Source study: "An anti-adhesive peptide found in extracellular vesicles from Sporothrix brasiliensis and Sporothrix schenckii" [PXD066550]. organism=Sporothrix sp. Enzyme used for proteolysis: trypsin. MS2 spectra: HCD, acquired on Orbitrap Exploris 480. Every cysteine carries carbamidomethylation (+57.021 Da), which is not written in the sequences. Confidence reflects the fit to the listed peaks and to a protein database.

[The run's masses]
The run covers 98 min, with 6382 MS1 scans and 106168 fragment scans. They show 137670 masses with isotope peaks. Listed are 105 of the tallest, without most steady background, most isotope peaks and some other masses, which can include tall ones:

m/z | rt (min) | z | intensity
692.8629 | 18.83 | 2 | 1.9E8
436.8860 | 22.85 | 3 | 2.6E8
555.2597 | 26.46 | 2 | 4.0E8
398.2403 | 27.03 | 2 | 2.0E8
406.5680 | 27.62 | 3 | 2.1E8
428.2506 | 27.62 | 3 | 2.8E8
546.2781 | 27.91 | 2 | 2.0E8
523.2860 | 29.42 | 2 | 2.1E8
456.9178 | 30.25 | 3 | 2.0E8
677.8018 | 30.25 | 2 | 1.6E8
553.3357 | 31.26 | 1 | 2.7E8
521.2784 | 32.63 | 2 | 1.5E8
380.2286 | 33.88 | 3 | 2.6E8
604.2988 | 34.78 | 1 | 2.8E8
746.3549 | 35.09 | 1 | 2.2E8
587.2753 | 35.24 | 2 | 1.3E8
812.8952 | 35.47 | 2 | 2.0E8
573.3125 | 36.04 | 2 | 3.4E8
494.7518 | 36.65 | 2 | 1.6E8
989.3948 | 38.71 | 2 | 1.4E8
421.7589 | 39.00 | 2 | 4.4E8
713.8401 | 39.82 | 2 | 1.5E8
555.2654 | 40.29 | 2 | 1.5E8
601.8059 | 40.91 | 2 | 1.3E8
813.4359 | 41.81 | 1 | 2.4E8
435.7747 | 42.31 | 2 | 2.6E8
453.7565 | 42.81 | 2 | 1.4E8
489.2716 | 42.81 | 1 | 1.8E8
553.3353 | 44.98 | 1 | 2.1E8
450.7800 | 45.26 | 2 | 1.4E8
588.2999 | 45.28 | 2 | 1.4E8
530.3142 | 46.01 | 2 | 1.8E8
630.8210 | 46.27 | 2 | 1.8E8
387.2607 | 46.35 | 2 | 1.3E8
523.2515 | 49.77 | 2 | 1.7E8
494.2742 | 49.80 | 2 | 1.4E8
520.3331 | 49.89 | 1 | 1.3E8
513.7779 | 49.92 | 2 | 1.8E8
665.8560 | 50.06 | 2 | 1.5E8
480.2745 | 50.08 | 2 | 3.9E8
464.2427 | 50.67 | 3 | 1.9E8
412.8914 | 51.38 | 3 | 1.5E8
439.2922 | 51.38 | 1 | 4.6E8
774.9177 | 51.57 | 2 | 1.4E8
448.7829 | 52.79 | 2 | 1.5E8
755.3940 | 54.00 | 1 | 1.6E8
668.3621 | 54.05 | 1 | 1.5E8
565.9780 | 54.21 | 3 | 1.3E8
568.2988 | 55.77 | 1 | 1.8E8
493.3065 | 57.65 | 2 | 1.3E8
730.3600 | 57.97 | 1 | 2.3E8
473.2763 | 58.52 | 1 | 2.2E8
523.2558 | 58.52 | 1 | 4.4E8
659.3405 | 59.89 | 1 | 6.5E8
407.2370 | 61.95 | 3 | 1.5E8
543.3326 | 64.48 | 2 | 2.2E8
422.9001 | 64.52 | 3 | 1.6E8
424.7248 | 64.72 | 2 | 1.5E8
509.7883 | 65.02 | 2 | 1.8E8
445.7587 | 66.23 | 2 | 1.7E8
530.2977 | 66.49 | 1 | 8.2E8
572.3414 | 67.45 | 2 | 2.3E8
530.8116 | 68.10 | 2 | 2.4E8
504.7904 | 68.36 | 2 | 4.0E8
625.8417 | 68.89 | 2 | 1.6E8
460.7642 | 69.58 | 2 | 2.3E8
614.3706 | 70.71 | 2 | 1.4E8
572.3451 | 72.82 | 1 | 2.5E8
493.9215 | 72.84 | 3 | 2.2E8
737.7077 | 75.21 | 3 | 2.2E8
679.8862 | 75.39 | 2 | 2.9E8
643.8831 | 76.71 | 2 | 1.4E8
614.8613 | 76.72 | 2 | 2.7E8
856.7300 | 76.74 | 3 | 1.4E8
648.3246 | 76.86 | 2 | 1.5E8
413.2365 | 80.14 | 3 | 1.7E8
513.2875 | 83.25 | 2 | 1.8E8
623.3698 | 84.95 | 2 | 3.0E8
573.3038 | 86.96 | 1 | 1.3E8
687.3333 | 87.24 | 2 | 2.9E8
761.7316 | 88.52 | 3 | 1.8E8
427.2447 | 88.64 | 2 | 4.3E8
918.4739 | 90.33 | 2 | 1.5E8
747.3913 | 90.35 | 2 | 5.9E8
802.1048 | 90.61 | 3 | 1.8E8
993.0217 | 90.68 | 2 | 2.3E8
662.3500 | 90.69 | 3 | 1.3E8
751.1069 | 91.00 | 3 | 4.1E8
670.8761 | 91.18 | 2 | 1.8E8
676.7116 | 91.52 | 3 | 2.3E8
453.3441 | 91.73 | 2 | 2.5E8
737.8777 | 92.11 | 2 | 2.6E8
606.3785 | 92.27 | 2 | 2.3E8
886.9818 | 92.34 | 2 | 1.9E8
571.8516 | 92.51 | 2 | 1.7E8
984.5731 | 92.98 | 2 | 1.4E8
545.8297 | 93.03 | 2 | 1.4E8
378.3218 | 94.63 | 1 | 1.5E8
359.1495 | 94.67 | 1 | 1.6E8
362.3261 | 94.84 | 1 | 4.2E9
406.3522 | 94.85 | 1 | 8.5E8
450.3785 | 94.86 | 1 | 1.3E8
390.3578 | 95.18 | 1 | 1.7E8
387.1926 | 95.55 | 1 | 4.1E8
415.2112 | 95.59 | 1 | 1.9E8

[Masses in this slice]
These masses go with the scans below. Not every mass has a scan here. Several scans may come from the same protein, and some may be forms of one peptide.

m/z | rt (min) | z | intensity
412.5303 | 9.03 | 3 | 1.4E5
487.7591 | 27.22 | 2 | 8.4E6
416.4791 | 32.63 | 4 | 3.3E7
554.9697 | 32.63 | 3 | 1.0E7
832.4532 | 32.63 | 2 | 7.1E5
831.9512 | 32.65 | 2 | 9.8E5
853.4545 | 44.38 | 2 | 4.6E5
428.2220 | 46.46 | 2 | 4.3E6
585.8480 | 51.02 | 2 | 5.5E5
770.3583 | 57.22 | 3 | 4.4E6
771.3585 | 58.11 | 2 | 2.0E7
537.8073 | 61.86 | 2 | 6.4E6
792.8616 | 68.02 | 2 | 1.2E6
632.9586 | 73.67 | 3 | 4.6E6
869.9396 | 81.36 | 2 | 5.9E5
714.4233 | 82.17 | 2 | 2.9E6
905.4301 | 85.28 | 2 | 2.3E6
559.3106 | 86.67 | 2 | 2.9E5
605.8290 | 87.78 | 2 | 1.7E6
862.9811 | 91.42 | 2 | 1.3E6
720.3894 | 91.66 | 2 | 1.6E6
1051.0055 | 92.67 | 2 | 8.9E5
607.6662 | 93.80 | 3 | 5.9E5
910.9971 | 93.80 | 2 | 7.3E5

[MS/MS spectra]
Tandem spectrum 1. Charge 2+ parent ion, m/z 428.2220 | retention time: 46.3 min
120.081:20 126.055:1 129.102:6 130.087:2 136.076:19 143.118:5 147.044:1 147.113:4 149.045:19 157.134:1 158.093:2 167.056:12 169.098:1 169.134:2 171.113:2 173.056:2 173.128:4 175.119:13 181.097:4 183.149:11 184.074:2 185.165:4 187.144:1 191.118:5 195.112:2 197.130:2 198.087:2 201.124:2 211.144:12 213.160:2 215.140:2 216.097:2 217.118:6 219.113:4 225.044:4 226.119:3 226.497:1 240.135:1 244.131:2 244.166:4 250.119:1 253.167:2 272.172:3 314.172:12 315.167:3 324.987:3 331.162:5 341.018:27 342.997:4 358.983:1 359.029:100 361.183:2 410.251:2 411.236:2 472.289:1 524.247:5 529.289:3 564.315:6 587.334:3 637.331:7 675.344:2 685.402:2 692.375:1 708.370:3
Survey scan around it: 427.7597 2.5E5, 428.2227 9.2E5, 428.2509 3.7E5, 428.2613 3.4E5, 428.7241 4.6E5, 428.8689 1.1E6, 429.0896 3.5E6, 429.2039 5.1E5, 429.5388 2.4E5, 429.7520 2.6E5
Sequence: FAIYADR (fairly confident, 90%) / FALYADR (doubtful, 10%)
The I/L forms fit the peaks equally well.
Protein: Type II nitroreductase (FRM2, A0ABP0E4Z5, Sporothrix epigloea)
Ion assignments for the first candidate:
* 175.12 = y1
* 361.18 = y3
* 524.25 = y4
* 637.33 = y5
* 708.37 = y6
* 219.11 = b2
* 158.09 = y1-NH3
* 191.12 = a2
* 120.08 = Imm-F
* 136.08 = Imm-Y

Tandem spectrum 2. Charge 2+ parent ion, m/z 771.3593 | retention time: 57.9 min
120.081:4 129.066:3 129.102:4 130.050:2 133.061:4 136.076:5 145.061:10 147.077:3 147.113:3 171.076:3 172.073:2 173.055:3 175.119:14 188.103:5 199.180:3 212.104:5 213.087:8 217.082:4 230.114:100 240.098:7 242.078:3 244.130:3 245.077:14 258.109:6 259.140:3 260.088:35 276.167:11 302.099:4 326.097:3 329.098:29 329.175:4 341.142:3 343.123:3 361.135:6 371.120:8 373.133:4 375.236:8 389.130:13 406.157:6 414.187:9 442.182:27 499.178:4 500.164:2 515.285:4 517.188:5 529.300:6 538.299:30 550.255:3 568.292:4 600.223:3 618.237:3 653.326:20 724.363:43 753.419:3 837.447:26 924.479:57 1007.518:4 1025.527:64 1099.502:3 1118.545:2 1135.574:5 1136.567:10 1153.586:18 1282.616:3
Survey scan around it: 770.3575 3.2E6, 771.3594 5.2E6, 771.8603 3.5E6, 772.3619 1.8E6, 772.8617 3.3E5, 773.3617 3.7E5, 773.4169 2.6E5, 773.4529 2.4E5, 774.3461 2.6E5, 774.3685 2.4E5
Sequence: SGDEQTSLADYVTR (confident, 99%)
Protein: Hsp90 chaperone hsp82 (HSP82, A0ABP0CBH1, Sporothrix eucalyptigena)
Ion assignments:
* 175.12 = y1
* 276.17 = y2
* 375.24 = y3
* 538.30 = y4
* 653.33 = y5
* 724.36 = y6
* 837.45 = y7
* 924.48 = y8
* 1025.53 = y9
* 1153.59 = y10
* 145.06 = b2
* 260.09 = b3
* 389.13 = b4
* 517.19 = b5
* 618.24 = b6
* 259.14 = y2-NH3
* 1007.52 = y9-H2O
* 1135.57 = y10-H2O
* 1136.57 = y10-NH3
* 568.29 = y10-H2O²⁺
* 242.08 = b3-H2O
* 371.12 = b4-H2O
* 499.18 = b5-H2O
* 500.16 = b5-NH3
* 600.22 = b6-H2O
* 361.14 = a4
* 173.06 = int. GD
* 212.10 = int. QT-H2O
* 217.08 = int. DE-CO
* 230.11 = int. QT
* 240.10 = int. EQ-H2O
* 245.08 = int. DE
* 258.11 = int. EQ
* 302.10 = int. GDE
* 373.13 = int. DEQ
* 136.08 = Imm-Y

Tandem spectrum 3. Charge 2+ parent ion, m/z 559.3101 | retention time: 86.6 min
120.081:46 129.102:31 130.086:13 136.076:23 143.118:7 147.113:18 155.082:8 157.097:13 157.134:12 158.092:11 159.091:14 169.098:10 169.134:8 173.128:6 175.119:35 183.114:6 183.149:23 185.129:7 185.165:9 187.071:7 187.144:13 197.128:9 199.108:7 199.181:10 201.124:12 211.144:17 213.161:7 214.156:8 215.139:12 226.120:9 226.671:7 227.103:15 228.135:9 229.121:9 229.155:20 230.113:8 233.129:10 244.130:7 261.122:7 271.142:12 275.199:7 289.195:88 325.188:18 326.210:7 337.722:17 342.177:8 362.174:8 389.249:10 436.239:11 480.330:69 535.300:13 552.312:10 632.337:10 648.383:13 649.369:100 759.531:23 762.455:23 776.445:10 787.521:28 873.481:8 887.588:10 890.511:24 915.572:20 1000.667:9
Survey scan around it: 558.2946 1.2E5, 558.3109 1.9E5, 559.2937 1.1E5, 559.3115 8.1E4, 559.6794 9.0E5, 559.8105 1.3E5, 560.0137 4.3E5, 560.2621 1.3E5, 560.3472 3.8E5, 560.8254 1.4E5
Sequence: (+43.01)-LNAQLVFGGR (leaning, 75%) / anything else (doubtful, 25%)
Protein: Type II nitroreductase (FRM2, A0ABP0E4Z5, Sporothrix epigloea), if the peptide is right
Ion assignments:
* 175.12 = y1
* 535.30 = y5
* 648.38 = y6
* 776.45 = y7
* 157.10 = b1
* 271.14 = b2
* 342.18 = b3
* 158.09 = y1-NH3
* 129.10 = a1
* 120.08 = Imm-F

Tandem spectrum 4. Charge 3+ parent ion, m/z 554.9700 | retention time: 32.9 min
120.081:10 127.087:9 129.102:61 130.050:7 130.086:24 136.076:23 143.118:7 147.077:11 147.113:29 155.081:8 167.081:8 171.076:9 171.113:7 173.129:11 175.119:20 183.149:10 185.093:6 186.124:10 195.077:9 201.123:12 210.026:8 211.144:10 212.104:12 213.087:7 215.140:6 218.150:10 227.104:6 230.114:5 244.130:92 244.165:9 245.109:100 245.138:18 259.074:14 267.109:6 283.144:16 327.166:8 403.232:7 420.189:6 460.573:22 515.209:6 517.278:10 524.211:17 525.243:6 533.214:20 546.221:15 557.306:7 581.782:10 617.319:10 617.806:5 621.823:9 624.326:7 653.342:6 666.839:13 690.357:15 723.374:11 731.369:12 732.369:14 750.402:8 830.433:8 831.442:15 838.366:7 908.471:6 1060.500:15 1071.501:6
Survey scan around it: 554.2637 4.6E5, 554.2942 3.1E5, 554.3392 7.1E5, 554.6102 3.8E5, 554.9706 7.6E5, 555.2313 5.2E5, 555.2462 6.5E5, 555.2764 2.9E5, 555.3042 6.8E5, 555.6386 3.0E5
Sequence: LGIHEDTQNRPALAK (confident, 99%)
Protein: Hsp90 chaperone hsp82 (HSP82, A0ABP0CBH1, Sporothrix eucalyptigena)
Ion assignments:
* 147.11 = y1
* 218.15 = y2
* 557.31 = y10²⁺
* 621.82 = y11²⁺
* 690.36 = y12²⁺
* 460.57 = y12³⁺
* 517.28 = y14³⁺
* 171.11 = b2
* 666.84 = b12²⁺
* 723.37 = b13²⁺
* 129.10 = y1-H2O
* 130.09 = y1-NH3
* 201.12 = y2-NH3
* 143.12 = a2

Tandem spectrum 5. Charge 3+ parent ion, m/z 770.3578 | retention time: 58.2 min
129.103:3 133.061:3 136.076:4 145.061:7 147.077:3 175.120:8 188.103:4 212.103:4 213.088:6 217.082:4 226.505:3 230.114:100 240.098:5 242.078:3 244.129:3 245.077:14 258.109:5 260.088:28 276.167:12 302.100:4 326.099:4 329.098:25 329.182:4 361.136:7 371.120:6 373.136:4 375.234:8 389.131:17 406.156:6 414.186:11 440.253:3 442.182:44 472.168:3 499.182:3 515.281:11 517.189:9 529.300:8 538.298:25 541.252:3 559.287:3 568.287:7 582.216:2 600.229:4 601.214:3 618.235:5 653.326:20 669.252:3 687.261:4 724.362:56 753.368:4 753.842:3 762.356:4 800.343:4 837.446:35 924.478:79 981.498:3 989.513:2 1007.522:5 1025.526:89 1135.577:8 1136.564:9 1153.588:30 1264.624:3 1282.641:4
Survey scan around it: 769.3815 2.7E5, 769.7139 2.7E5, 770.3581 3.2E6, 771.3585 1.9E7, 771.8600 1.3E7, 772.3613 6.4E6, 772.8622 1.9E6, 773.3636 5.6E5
Sequence: SGDEQTSLADYVTRM(+15.99)PEHQK isolated at M+1 (fairly confident, 85%) / anything else (doubtful, 15%)
Protein: Hsp90 chaperone hsp82 (HSP82, A0ABP0CBH1, Sporothrix eucalyptigena)
Ion assignments:
* 145.06 = b2
* 260.09 = b3
* 389.13 = b4
* 517.19 = b5
* 618.24 = b6
* 762.36 = b14²⁺
* 129.10 = y1-H2O
* 242.08 = b3-H2O
* 371.12 = b4-H2O
* 499.18 = b5-H2O
* 600.23 = b6-H2O
* 601.21 = b6-NH3
* 687.26 = b7-H2O
* 800.34 = b8-H2O
* 753.84 = b14-NH3²⁺
* 361.14 = a4
* 136.08 = Imm-Y

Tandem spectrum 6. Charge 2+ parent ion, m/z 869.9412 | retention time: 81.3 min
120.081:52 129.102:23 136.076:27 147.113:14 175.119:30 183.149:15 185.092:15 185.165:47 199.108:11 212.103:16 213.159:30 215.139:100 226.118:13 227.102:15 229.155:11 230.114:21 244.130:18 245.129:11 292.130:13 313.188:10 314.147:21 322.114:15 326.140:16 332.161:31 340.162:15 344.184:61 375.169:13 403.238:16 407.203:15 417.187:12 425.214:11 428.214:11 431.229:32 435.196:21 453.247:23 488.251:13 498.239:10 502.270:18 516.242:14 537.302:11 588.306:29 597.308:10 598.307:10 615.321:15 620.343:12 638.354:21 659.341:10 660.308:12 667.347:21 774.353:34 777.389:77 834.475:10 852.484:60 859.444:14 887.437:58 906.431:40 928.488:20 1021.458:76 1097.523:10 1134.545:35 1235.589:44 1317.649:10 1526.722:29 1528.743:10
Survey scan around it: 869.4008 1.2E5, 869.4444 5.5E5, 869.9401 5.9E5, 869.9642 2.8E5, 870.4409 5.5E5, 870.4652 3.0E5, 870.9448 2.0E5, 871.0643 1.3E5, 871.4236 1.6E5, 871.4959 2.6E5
Sequence: LVSGFTIDEPASFAER (fairly confident, 90%)
Protein: Hsp90 chaperone hsp82 (HSP82, A0ABP0CBH1, Sporothrix eucalyptigena)
Ion assignments:
* 175.12 = y1
* 777.39 = y7
* 906.43 = y8
* 1021.46 = y9
* 1134.55 = y10
* 1235.59 = y11
* 1526.72 = y14
* 213.16 = b2
* 185.17 = a2
* 226.12 = int. VSG-H2O
* 244.13 = int. VSG
* 292.13 = int. SGF
* 120.08 = Imm-F

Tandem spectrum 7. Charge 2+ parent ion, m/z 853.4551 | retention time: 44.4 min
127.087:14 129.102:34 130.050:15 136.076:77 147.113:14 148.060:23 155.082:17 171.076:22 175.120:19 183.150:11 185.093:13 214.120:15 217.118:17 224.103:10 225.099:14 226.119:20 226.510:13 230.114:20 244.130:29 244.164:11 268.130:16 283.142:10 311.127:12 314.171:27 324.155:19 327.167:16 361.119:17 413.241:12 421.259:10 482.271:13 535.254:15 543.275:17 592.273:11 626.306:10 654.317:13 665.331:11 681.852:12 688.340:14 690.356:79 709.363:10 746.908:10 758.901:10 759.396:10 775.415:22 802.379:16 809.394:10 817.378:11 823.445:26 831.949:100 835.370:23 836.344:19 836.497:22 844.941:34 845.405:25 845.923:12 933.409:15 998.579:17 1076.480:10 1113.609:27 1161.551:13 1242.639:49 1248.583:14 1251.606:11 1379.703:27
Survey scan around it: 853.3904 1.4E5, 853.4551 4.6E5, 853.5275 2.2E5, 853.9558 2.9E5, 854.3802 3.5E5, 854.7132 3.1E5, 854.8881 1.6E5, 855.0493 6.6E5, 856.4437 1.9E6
Against scan 4, the neutral mass is about 43.01 Da heavier. Recurring here: that scan's y1 and y12²⁺. Shifted by that mass, divided by the ion's charge: scan 4's b2 to 214.12, b12²⁺ to 688.34.
Sequence: (+43.01)-LGIHEDTQNRPALAK (leaning, 80%) / anything else (doubtful, 20%)
Protein: Hsp90 chaperone hsp82 (HSP82, A0ABP0CBH1, Sporothrix eucalyptigena), if the peptide is right
Ion assignments:
* 147.11 = y1
* 998.58 = y9
* 1113.61 = y10
* 1242.64 = y11
* 1379.70 = y12
* 690.36 = y12²⁺
* 746.91 = y13²⁺
* 775.42 = y14²⁺
* 214.12 = b2
* 809.39 = b7
* 688.34 = b12²⁺
* 681.85 = y12-NH3²⁺
* 129.10 = a1
* 844.94 = prec-NH3²⁺

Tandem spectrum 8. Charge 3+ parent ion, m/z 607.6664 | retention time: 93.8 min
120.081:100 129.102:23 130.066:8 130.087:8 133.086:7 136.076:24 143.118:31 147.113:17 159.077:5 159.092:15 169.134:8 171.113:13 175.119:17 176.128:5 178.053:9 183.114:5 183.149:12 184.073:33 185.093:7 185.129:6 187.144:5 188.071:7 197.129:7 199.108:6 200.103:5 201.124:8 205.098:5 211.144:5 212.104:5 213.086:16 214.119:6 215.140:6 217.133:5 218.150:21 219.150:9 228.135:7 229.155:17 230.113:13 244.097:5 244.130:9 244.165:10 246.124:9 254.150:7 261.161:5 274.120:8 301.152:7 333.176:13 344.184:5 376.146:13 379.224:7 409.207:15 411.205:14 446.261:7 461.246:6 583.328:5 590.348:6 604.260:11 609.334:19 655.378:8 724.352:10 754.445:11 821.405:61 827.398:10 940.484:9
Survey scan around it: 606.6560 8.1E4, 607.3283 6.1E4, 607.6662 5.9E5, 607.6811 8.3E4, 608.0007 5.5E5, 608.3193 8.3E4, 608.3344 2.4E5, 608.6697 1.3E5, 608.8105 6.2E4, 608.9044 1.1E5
Sequence: GITQALAVFVPDYLDAK (confident, 99%)
Protein: Mitochondrial acidic protein mam33 (MAM33, A0ABP0BC37, Sporothrix eucalyptigena)
Ion assignments:
* 147.11 = y1
* 218.15 = y2
* 333.18 = y3
* 446.26 = y4
* 724.35 = y6
* 821.41 = y7
* 411.21 = y7²⁺
* 171.11 = b2
* 655.38 = b7
* 754.45 = b8
* 129.10 = y1-H2O
* 130.09 = y1-NH3
* 201.12 = y2-NH3
* 254.15 = b3-H2O
* 143.12 = a2
* 244.17 = a3
* 169.13 = int. VP-CO
* 185.09 = int. PD-CO
* 185.13 = int. AL
* 187.14 = int. IT-CO
* 197.13 = int. VP
* 200.10 = int. QA
* 212.10 = int. TQ-H2O
* 213.09 = int. PD
* 215.14 = int. IT
* 230.11 = int. TQ
* 301.15 = int. TQA
* 604.26 = int. PDYLD
* 120.08 = Imm-F
* 136.08 = Imm-Y

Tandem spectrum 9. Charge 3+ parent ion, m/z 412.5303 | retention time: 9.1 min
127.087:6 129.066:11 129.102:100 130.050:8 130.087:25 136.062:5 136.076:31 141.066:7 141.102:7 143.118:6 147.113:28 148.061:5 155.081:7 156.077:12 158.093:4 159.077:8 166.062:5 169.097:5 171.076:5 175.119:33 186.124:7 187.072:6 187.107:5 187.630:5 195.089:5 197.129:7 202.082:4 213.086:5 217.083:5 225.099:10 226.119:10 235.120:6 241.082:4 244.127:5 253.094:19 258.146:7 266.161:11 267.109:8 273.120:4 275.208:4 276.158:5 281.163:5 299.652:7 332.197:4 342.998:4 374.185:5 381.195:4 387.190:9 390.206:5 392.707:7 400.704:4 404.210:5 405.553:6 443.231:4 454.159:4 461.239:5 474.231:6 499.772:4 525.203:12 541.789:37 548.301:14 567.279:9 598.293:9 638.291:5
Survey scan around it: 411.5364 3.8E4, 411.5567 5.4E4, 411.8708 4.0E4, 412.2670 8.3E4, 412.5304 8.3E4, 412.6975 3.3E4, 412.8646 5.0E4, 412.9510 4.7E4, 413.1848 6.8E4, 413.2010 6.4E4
Sequence: DHSNAIHEANK (confident, 99%)
Protein: Transcription factor (FKH2, A0ABP0AQL8, Sporothrix eucalyptigena)
Ion assignments:
* 147.11 = y1
* 332.20 = y3
* 461.24 = y4
* 598.29 = y5
* 299.65 = y5²⁺
* 253.09 = b2
* 525.20 = b5
* 638.29 = b6
* 129.10 = y1-H2O
* 130.09 = y1-NH3
* 244.13 = y2-NH3
* 443.23 = y4-H2O
* 225.10 = a2
* 273.12 = int. SNA

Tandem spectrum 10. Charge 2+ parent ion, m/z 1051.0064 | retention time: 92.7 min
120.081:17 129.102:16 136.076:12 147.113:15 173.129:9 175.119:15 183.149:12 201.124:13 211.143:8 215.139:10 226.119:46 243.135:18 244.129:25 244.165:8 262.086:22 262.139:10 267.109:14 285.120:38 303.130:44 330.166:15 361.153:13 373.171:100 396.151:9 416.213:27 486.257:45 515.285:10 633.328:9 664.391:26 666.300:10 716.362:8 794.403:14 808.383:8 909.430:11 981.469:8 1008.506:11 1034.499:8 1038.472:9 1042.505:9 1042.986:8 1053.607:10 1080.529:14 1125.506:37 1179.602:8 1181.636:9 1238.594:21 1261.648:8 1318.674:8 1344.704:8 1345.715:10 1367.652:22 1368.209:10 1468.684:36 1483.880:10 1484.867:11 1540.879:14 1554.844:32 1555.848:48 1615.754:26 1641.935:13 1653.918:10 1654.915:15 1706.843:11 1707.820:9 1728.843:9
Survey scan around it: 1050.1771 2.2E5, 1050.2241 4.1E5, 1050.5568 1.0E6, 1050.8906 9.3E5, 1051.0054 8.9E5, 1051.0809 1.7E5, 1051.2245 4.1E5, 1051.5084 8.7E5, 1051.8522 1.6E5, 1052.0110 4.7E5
Sequence: (+43.01)-SIELFTEISEDKEQFDK (fairly confident, 90%)
Protein: Hsp90 chaperone hsp82 (HSP82, A0ABP0CBH1, Sporothrix eucalyptigena)
Ion assignments:
* 147.11 = y1
* 262.14 = y2
* 666.30 = y5
* 794.40 = y6
* 909.43 = y7
* 1038.47 = y8
* 1125.51 = y9
* 1238.59 = y10
* 1367.65 = y11
* 1468.68 = y12
* 1615.75 = y13
* 808.38 = y13²⁺
* 1728.84 = y14
* 244.13 = b2
* 373.17 = b3
* 486.26 = b4
* 633.33 = b5
* 129.10 = y1-H2O
* 226.12 = b2-H2O
* 716.36 = b6-H2O
* 1042.51 = prec-NH3²⁺
* 173.13 = int. IS-CO
* 201.12 = int. IS
* 215.14 = int. IE-CO
* 243.14 = int. IE
* 330.17 = int. EIS
* 120.08 = Imm-F

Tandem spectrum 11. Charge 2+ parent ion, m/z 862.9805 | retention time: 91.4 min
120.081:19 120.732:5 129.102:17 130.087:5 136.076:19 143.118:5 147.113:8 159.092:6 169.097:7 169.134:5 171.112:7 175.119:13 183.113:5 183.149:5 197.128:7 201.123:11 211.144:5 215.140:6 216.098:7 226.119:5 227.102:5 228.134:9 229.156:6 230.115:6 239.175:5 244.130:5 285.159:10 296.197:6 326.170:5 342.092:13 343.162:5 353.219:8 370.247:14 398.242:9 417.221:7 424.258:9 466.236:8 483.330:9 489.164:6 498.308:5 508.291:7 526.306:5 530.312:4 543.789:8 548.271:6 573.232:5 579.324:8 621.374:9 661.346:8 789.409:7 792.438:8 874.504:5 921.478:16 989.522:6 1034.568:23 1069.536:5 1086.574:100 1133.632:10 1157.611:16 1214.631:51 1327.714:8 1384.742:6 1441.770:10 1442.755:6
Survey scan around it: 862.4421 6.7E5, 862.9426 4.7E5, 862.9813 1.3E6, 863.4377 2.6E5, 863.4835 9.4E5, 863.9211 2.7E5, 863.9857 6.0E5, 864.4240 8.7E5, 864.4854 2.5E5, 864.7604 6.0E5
Sequence: LGLGGLGAPSLQMLNAGR (confident, 99%)
Protein: Golgi apyrase (YND1_1, A0ABP0AVQ0, Sporothrix eucalyptigena)
Ion assignments:
* 175.12 = y1
* 417.22 = y4
* 530.31 = y5
* 661.35 = y6
* 789.41 = y7
* 989.52 = y9
* 1086.57 = y10
* 543.79 = y10²⁺
* 1157.61 = y11
* 1214.63 = y12
* 1327.71 = y13
* 1384.74 = y14
* 1441.77 = y15
* 171.11 = b2
* 398.24 = b5
* 1069.54 = y10-NH3
* 621.37 = b8-H2O
* 143.12 = a2
* 370.25 = a5
* 169.10 = int. AP
* 183.11 = int. SL-H2O
* 201.12 = int. SL
* 226.12 = int. GAP
* 228.13 = int. LN

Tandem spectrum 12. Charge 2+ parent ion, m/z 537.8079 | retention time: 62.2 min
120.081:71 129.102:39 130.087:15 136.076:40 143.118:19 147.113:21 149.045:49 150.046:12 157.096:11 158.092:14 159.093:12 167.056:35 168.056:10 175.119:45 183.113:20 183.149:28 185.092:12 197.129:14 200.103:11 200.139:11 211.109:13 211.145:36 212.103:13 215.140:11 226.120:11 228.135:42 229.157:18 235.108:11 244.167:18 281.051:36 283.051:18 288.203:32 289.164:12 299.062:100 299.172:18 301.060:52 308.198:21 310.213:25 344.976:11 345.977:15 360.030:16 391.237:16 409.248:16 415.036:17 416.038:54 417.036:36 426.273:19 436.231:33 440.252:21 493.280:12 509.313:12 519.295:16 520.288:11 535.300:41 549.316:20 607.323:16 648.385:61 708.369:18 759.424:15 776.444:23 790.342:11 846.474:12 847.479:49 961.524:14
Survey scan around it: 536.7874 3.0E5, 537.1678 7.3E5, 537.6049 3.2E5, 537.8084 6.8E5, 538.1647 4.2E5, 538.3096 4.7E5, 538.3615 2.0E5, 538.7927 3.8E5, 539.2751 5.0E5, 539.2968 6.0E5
Sequence: LNAQLVFGGR (confident, 99%)
Protein: Type II nitroreductase (FRM2, A0ABP0E4Z5, Sporothrix epigloea)
Ion assignments:
* 175.12 = y1
* 289.16 = y3
* 436.23 = y4
* 535.30 = y5
* 648.39 = y6
* 776.44 = y7
* 847.48 = y8
* 961.52 = y9
* 228.14 = b2
* 299.17 = b3
* 158.09 = y1-NH3
* 759.42 = y7-NH3
* 211.11 = b2-NH3
* 200.14 = a2
* 120.08 = Imm-F

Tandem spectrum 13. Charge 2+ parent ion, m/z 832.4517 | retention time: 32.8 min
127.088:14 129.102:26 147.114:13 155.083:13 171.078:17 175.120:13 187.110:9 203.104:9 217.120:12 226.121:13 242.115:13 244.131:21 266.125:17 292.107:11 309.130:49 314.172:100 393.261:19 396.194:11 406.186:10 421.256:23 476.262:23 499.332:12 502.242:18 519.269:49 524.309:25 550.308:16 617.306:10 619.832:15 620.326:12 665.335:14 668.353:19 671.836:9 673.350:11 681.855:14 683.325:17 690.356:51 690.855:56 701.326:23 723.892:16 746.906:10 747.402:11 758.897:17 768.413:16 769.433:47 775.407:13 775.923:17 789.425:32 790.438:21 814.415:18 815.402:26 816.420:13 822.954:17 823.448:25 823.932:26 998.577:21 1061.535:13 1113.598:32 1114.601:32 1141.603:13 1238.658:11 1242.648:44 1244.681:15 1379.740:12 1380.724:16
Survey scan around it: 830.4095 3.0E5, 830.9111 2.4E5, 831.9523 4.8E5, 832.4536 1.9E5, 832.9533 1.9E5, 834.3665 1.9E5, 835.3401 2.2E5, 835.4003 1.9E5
Sequence: LGIHEDTQNRPALAK isolated at M+1 (confident, 99%)
Protein: Hsp90 chaperone hsp82 (HSP82, A0ABP0CBH1, Sporothrix eucalyptigena)
Ion assignments:
* 147.11 = y1
* 499.33 = y5
* 998.58 = y9
* 1113.60 = y10
* 1242.65 = y11
* 690.36 = y12²⁺
* 746.91 = y13²⁺
* 775.41 = y14²⁺
* 421.26 = b4
* 550.31 = b5
* 665.34 = b6
* 758.90 = b14²⁺
* 129.10 = y1-H2O
* 681.86 = y12-NH3²⁺
* 393.26 = a4
* 822.95 = prec-H2O²⁺
* 823.45 = prec-NH3²⁺
* 690.86 = y12²⁺ isotope
* 747.40 = y13²⁺ isotope
* 1114.60 = y10 isotope

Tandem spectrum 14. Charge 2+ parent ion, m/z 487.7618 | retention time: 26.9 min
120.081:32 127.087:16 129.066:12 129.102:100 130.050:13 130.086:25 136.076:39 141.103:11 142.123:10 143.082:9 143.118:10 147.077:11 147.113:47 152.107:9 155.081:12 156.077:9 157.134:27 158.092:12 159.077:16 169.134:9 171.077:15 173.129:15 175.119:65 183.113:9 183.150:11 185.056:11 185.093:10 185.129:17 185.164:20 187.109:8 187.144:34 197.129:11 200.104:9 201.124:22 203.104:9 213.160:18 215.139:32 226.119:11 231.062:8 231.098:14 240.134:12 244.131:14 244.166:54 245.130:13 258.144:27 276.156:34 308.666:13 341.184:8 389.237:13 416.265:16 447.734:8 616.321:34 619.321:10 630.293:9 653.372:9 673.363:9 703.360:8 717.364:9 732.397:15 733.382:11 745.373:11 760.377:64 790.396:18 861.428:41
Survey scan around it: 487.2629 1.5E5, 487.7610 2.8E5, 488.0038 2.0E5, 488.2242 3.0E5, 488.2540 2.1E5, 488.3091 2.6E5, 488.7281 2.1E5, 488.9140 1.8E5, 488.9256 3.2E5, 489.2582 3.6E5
Sequence: LTGSPCAIR (fairly confident, 90%)
Protein: Hsp90 chaperone hsp82 (HSP82, A0ABP0CBH1, Sporothrix eucalyptigena)
Ion assignments:
* 175.12 = y1
* 616.32 = y5
* 308.67 = y5²⁺
* 703.36 = y6
* 760.38 = y7
* 861.43 = y8
* 215.14 = b2
* 158.09 = y1-NH3
* 197.13 = b2-H2O
* 341.18 = b4-H2O
* 187.14 = a2
* 244.17 = a3

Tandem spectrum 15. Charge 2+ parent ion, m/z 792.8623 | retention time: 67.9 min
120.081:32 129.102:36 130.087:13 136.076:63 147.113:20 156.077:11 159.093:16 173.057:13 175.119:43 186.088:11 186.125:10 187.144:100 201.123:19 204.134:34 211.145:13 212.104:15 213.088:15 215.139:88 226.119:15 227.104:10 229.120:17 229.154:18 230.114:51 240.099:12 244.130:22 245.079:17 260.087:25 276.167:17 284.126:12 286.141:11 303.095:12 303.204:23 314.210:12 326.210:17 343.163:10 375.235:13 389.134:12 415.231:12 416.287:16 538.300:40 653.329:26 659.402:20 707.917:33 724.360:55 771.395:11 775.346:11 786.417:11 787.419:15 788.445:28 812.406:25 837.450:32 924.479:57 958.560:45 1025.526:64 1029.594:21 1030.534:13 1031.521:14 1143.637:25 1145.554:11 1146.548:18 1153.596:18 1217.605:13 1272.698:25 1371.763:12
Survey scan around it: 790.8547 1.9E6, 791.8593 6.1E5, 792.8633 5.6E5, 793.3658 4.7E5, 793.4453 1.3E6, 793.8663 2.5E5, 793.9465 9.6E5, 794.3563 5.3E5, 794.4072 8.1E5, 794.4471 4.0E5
Compared with scan 2, this peptide measures about 43.01 Da heavier. Recurring here: scan 2's y3, y4, y5, y6, y7, y8, y9 and y10. Shifted by that mass: that scan's b3 to 303.10.
Sequence: (+43.01)-SGDEQTSLADYVTR (leaning, 75%) / anything else (doubtful, 25%)
Protein: Hsp90 chaperone hsp82 (HSP82, A0ABP0CBH1, Sporothrix eucalyptigena), if the peptide is right
Ion assignments:
* 175.12 = y1
* 276.17 = y2
* 375.24 = y3
* 538.30 = y4
* 653.33 = y5
* 724.36 = y6
* 837.45 = y7
* 924.48 = y8
* 1025.53 = y9
* 1153.60 = y10
* 303.10 = b3
* 136.08 = Imm-Y

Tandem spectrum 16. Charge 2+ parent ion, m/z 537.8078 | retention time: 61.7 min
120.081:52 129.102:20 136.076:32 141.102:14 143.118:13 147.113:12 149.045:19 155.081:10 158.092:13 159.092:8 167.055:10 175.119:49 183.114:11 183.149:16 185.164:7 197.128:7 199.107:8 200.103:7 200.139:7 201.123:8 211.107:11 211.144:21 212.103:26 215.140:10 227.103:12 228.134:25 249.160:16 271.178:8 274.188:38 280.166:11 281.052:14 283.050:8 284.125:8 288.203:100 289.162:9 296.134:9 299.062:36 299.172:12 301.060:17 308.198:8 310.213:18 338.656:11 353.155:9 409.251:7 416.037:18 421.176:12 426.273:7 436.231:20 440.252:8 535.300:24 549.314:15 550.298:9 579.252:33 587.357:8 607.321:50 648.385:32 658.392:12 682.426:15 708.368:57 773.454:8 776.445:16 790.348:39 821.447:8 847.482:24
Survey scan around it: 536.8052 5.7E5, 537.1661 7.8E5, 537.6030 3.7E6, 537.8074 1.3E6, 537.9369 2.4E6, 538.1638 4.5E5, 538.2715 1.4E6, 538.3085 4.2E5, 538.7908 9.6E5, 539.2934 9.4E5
Same precursor as scan 12. Recurring here: scan 12's b3, y1, y3, y4, y5, y6, y7 and y8.
Sequence: LNAQLVFGGR (confident, 99%)
Protein: Type II nitroreductase (FRM2, A0ABP0E4Z5, Sporothrix epigloea)
Ion assignments:
* 175.12 = y1
* 289.16 = y3
* 436.23 = y4
* 535.30 = y5
* 648.39 = y6
* 776.45 = y7
* 847.48 = y8
* 228.13 = b2
* 299.17 = b3
* 158.09 = y1-NH3
* 211.11 = b2-NH3
* 200.14 = a2
* 271.18 = a3
* 120.08 = Imm-F

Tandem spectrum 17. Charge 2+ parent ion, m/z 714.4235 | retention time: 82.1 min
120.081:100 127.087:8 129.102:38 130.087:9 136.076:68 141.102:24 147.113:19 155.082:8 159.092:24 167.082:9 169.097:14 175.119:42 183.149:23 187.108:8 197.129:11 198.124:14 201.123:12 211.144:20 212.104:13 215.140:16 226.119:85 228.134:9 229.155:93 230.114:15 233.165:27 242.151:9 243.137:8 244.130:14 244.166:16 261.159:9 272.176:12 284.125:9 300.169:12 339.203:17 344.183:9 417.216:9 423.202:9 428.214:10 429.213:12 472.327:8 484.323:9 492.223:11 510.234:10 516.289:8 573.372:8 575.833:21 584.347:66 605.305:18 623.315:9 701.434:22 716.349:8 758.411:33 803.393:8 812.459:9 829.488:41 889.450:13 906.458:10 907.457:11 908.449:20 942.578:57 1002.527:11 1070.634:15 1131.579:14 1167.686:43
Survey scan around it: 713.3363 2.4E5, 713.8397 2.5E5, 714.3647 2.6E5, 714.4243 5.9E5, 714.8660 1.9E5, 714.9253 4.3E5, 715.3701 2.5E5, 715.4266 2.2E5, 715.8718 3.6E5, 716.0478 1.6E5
Sequence: FLPQLQQTALLR (confident, 99%)
Protein: Golgi apyrase (YND1_1, A0ABP0AVQ0, Sporothrix eucalyptigena)
Ion assignments:
* 175.12 = y1
* 472.33 = y4
* 573.37 = y5
* 701.43 = y6
* 829.49 = y7
* 942.58 = y8
* 1070.63 = y9
* 1167.69 = y10
* 584.35 = y10²⁺
* 261.16 = b2
* 812.46 = y7-NH3
* 575.83 = y10-NH3²⁺
* 233.17 = a2
* 339.20 = int. LPQ
* 429.21 = int. QQTA
* 120.08 = Imm-F

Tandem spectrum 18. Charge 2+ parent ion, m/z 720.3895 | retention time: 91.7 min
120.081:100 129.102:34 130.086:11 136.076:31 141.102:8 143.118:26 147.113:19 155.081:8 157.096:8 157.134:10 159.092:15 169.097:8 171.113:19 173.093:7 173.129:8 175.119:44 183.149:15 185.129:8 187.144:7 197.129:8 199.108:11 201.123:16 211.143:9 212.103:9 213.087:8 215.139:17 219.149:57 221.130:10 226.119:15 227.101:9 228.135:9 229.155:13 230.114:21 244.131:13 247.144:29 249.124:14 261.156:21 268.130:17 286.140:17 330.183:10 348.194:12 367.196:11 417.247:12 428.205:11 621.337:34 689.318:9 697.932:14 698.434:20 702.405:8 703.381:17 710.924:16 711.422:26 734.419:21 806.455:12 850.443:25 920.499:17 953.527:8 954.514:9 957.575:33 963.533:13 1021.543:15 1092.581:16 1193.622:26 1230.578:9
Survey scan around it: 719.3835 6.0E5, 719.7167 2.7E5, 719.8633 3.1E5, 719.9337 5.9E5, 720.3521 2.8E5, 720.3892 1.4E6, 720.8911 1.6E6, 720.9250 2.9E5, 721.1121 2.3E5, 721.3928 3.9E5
Sequence: VFTATWLGFGVNK (confident, 99%)
Protein: Golgi apyrase (YND1_1, A0ABP0AVQ0, Sporothrix eucalyptigena)
Ion assignments:
* 147.11 = y1
* 261.16 = y2
* 417.25 = y4
* 621.34 = y6
* 734.42 = y7
* 920.50 = y8
* 1021.54 = y9
* 1092.58 = y10
* 1193.62 = y11
* 247.14 = b2
* 348.19 = b3
* 129.10 = y1-H2O
* 130.09 = y1-NH3
* 244.13 = y2-NH3
* 330.18 = b3-H2O
* 219.15 = a2
* 120.08 = Imm-F
* 159.09 = Imm-W

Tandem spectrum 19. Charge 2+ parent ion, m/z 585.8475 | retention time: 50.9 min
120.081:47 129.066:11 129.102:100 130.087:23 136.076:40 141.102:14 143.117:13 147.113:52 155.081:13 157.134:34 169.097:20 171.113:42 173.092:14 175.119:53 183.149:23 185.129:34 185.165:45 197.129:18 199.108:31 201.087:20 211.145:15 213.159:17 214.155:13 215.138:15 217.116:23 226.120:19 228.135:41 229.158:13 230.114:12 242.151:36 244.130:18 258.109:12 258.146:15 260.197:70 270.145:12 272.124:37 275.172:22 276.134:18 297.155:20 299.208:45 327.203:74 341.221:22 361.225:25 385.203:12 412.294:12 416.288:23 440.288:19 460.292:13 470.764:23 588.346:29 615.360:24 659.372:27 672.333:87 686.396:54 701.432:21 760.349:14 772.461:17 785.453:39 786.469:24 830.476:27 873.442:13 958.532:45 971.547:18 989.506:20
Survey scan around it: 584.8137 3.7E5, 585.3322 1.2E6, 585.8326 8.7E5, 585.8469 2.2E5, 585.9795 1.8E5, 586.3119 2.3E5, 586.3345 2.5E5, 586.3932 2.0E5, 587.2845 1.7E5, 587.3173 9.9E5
Sequence: LVQELQTIAR (confident, 99%)
Protein: Glycoside hydrolase family 3 N-terminal domain-containing protein (SEUCBS140593_003341, A0ABP0BE30, Sporothrix eucalyptigena)
Ion assignments:
* 175.12 = y1
* 460.29 = y4
* 588.35 = y5
* 701.43 = y6
* 830.48 = y7
* 958.53 = y8
* 213.16 = b2
* 341.22 = b3
* 470.76 = y8-H2O²⁺
* 185.17 = a2

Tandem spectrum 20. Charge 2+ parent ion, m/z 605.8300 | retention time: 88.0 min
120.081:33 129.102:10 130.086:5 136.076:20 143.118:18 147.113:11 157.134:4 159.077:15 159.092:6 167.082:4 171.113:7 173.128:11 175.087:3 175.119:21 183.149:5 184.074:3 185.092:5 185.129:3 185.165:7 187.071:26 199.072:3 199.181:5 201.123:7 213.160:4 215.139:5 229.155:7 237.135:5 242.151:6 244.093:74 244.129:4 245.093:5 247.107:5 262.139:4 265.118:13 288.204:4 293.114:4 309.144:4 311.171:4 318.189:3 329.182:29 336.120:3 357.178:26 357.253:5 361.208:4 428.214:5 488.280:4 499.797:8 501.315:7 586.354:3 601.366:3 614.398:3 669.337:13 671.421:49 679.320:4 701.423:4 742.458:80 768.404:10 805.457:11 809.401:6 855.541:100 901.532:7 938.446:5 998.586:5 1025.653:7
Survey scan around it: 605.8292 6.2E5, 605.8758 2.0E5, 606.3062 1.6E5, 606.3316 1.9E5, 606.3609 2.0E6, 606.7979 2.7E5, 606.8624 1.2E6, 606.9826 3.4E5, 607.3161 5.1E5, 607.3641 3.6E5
Sequence: EYLGFLNNLK (fairly confident, 90%)
Protein: Mitochondrial acidic protein mam33 (MAM33, A0ABP0BC37, Sporothrix eucalyptigena)
Ion assignments:
* 147.11 = y1
* 488.28 = y4
* 601.37 = y5
* 805.46 = y7
* 293.11 = b2
* 129.10 = y1-H2O
* 130.09 = y1-NH3
* 265.12 = a2
* 120.08 = Imm-F
* 136.08 = Imm-Y

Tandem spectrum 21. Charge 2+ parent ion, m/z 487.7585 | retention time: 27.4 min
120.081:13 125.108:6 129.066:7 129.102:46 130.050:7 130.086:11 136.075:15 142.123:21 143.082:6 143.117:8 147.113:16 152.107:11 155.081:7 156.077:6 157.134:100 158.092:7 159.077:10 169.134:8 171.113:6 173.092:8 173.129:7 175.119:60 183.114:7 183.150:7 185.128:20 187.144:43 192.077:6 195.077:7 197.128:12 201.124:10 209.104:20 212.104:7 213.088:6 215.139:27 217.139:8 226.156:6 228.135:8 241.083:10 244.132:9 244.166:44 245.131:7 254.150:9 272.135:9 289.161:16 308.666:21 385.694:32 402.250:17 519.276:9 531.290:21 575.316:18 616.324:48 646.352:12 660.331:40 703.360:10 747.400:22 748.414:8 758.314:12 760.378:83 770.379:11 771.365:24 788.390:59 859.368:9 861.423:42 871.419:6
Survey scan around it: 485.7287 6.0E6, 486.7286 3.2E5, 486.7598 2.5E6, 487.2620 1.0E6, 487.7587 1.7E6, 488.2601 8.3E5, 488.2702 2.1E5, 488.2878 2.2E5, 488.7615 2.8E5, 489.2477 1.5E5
The same precursor as scan 14. The peaks in common include that scan's b2, y1, y5, y5²⁺, y6, y7 and y8.
Sequence: LTGSPCAIR (confident, 99%)
Protein: Hsp90 chaperone hsp82 (HSP82, A0ABP0CBH1, Sporothrix eucalyptigena)
Ion assignments:
* 175.12 = y1
* 519.28 = y4
* 616.32 = y5
* 308.67 = y5²⁺
* 703.36 = y6
* 760.38 = y7
* 861.42 = y8
* 215.14 = b2
* 158.09 = y1-NH3
* 197.13 = b2-H2O
* 254.15 = b3-H2O
* 187.14 = a2
* 244.17 = a3

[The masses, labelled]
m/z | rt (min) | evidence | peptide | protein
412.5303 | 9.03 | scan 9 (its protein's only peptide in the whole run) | DHSNAIHEANK | FKH2 (rests on one peptide)
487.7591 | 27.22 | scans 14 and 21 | LTGSPCAIR | HSP82
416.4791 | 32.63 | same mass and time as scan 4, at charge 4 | LGIHEDTQNRPALAK | HSP82
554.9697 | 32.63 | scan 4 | LGIHEDTQNRPALAK | HSP82
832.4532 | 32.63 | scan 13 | LGIHEDTQNRPALAK isolated at M+1 | HSP82
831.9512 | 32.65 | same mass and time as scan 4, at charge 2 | LGIHEDTQNRPALAK | HSP82
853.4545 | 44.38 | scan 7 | (+43.01)-LGIHEDTQNRPALAK (uncertain) | HSP82, if the peptide is right
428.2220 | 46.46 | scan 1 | FAIYADR | FRM2
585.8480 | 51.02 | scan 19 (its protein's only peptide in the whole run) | LVQELQTIAR | Glycoside hydrolase family 3 N-terminal domain-containing protein (A0ABP0BE30) (rests on one peptide)
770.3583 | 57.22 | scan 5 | SGDEQTSLADYVTRM(+15.99)PEHQK isolated at M+1 | HSP82
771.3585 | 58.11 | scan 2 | SGDEQTSLADYVTR | HSP82
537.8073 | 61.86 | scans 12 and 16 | LNAQLVFGGR | FRM2
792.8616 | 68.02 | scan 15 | (+43.01)-SGDEQTSLADYVTR (uncertain) | HSP82, if the peptide is right
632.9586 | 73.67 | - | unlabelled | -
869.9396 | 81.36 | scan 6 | LVSGFTIDEPASFAER | HSP82
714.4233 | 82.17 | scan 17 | FLPQLQQTALLR | Golgi apyrase (A0ABP0AVQ0)
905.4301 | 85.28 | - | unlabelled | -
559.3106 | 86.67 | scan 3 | (+43.01)-LNAQLVFGGR (uncertain) | FRM2, if the peptide is right
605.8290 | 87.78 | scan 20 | EYLGFLNNLK | MAM33
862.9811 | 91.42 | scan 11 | LGLGGLGAPSLQMLNAGR | Golgi apyrase (A0ABP0AVQ0)
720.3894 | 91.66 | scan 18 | VFTATWLGFGVNK | Golgi apyrase (A0ABP0AVQ0)
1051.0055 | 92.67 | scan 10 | (+43.01)-SIELFTEISEDKEQFDK | HSP82
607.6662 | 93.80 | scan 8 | GITQALAVFVPDYLDAK | MAM33
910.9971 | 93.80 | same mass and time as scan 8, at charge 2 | GITQALAVFVPDYLDAK | MAM33

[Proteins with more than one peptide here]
- Scans 1, 12 and 16: 2 peptides of Type II nitroreductase (FRM2, A0ABP0E4Z5, Sporothrix epigloea). These scans cover residues 119-125 and 177-186 of its 207 residues. Scan 3 may belong here too.
- Scans 2, 4, 5, 6, 10, 13, 14 and 21: 6 peptides of Hsp90 chaperone hsp82 (HSP82, A0ABP0CBH1, Sporothrix eucalyptigena). These scans cover residues 399-415, 426-440, 449-468, 570-578 and 651-666 of its 706 residues. Scans 7 and 15 may belong here too.
- Scans 8 and 20: 2 peptides of Mitochondrial acidic protein mam33 (MAM33, A0ABP0BC37, Sporothrix eucalyptigena). These scans cover residues 258-274 and 278-287 of its 292 residues.
- Scans 11, 17 and 18: 3 peptides of Golgi apyrase (YND1_1, A0ABP0AVQ0, Sporothrix eucalyptigena). These scans cover residues 101-112, 216-228 and 715-732 of its 753 residues.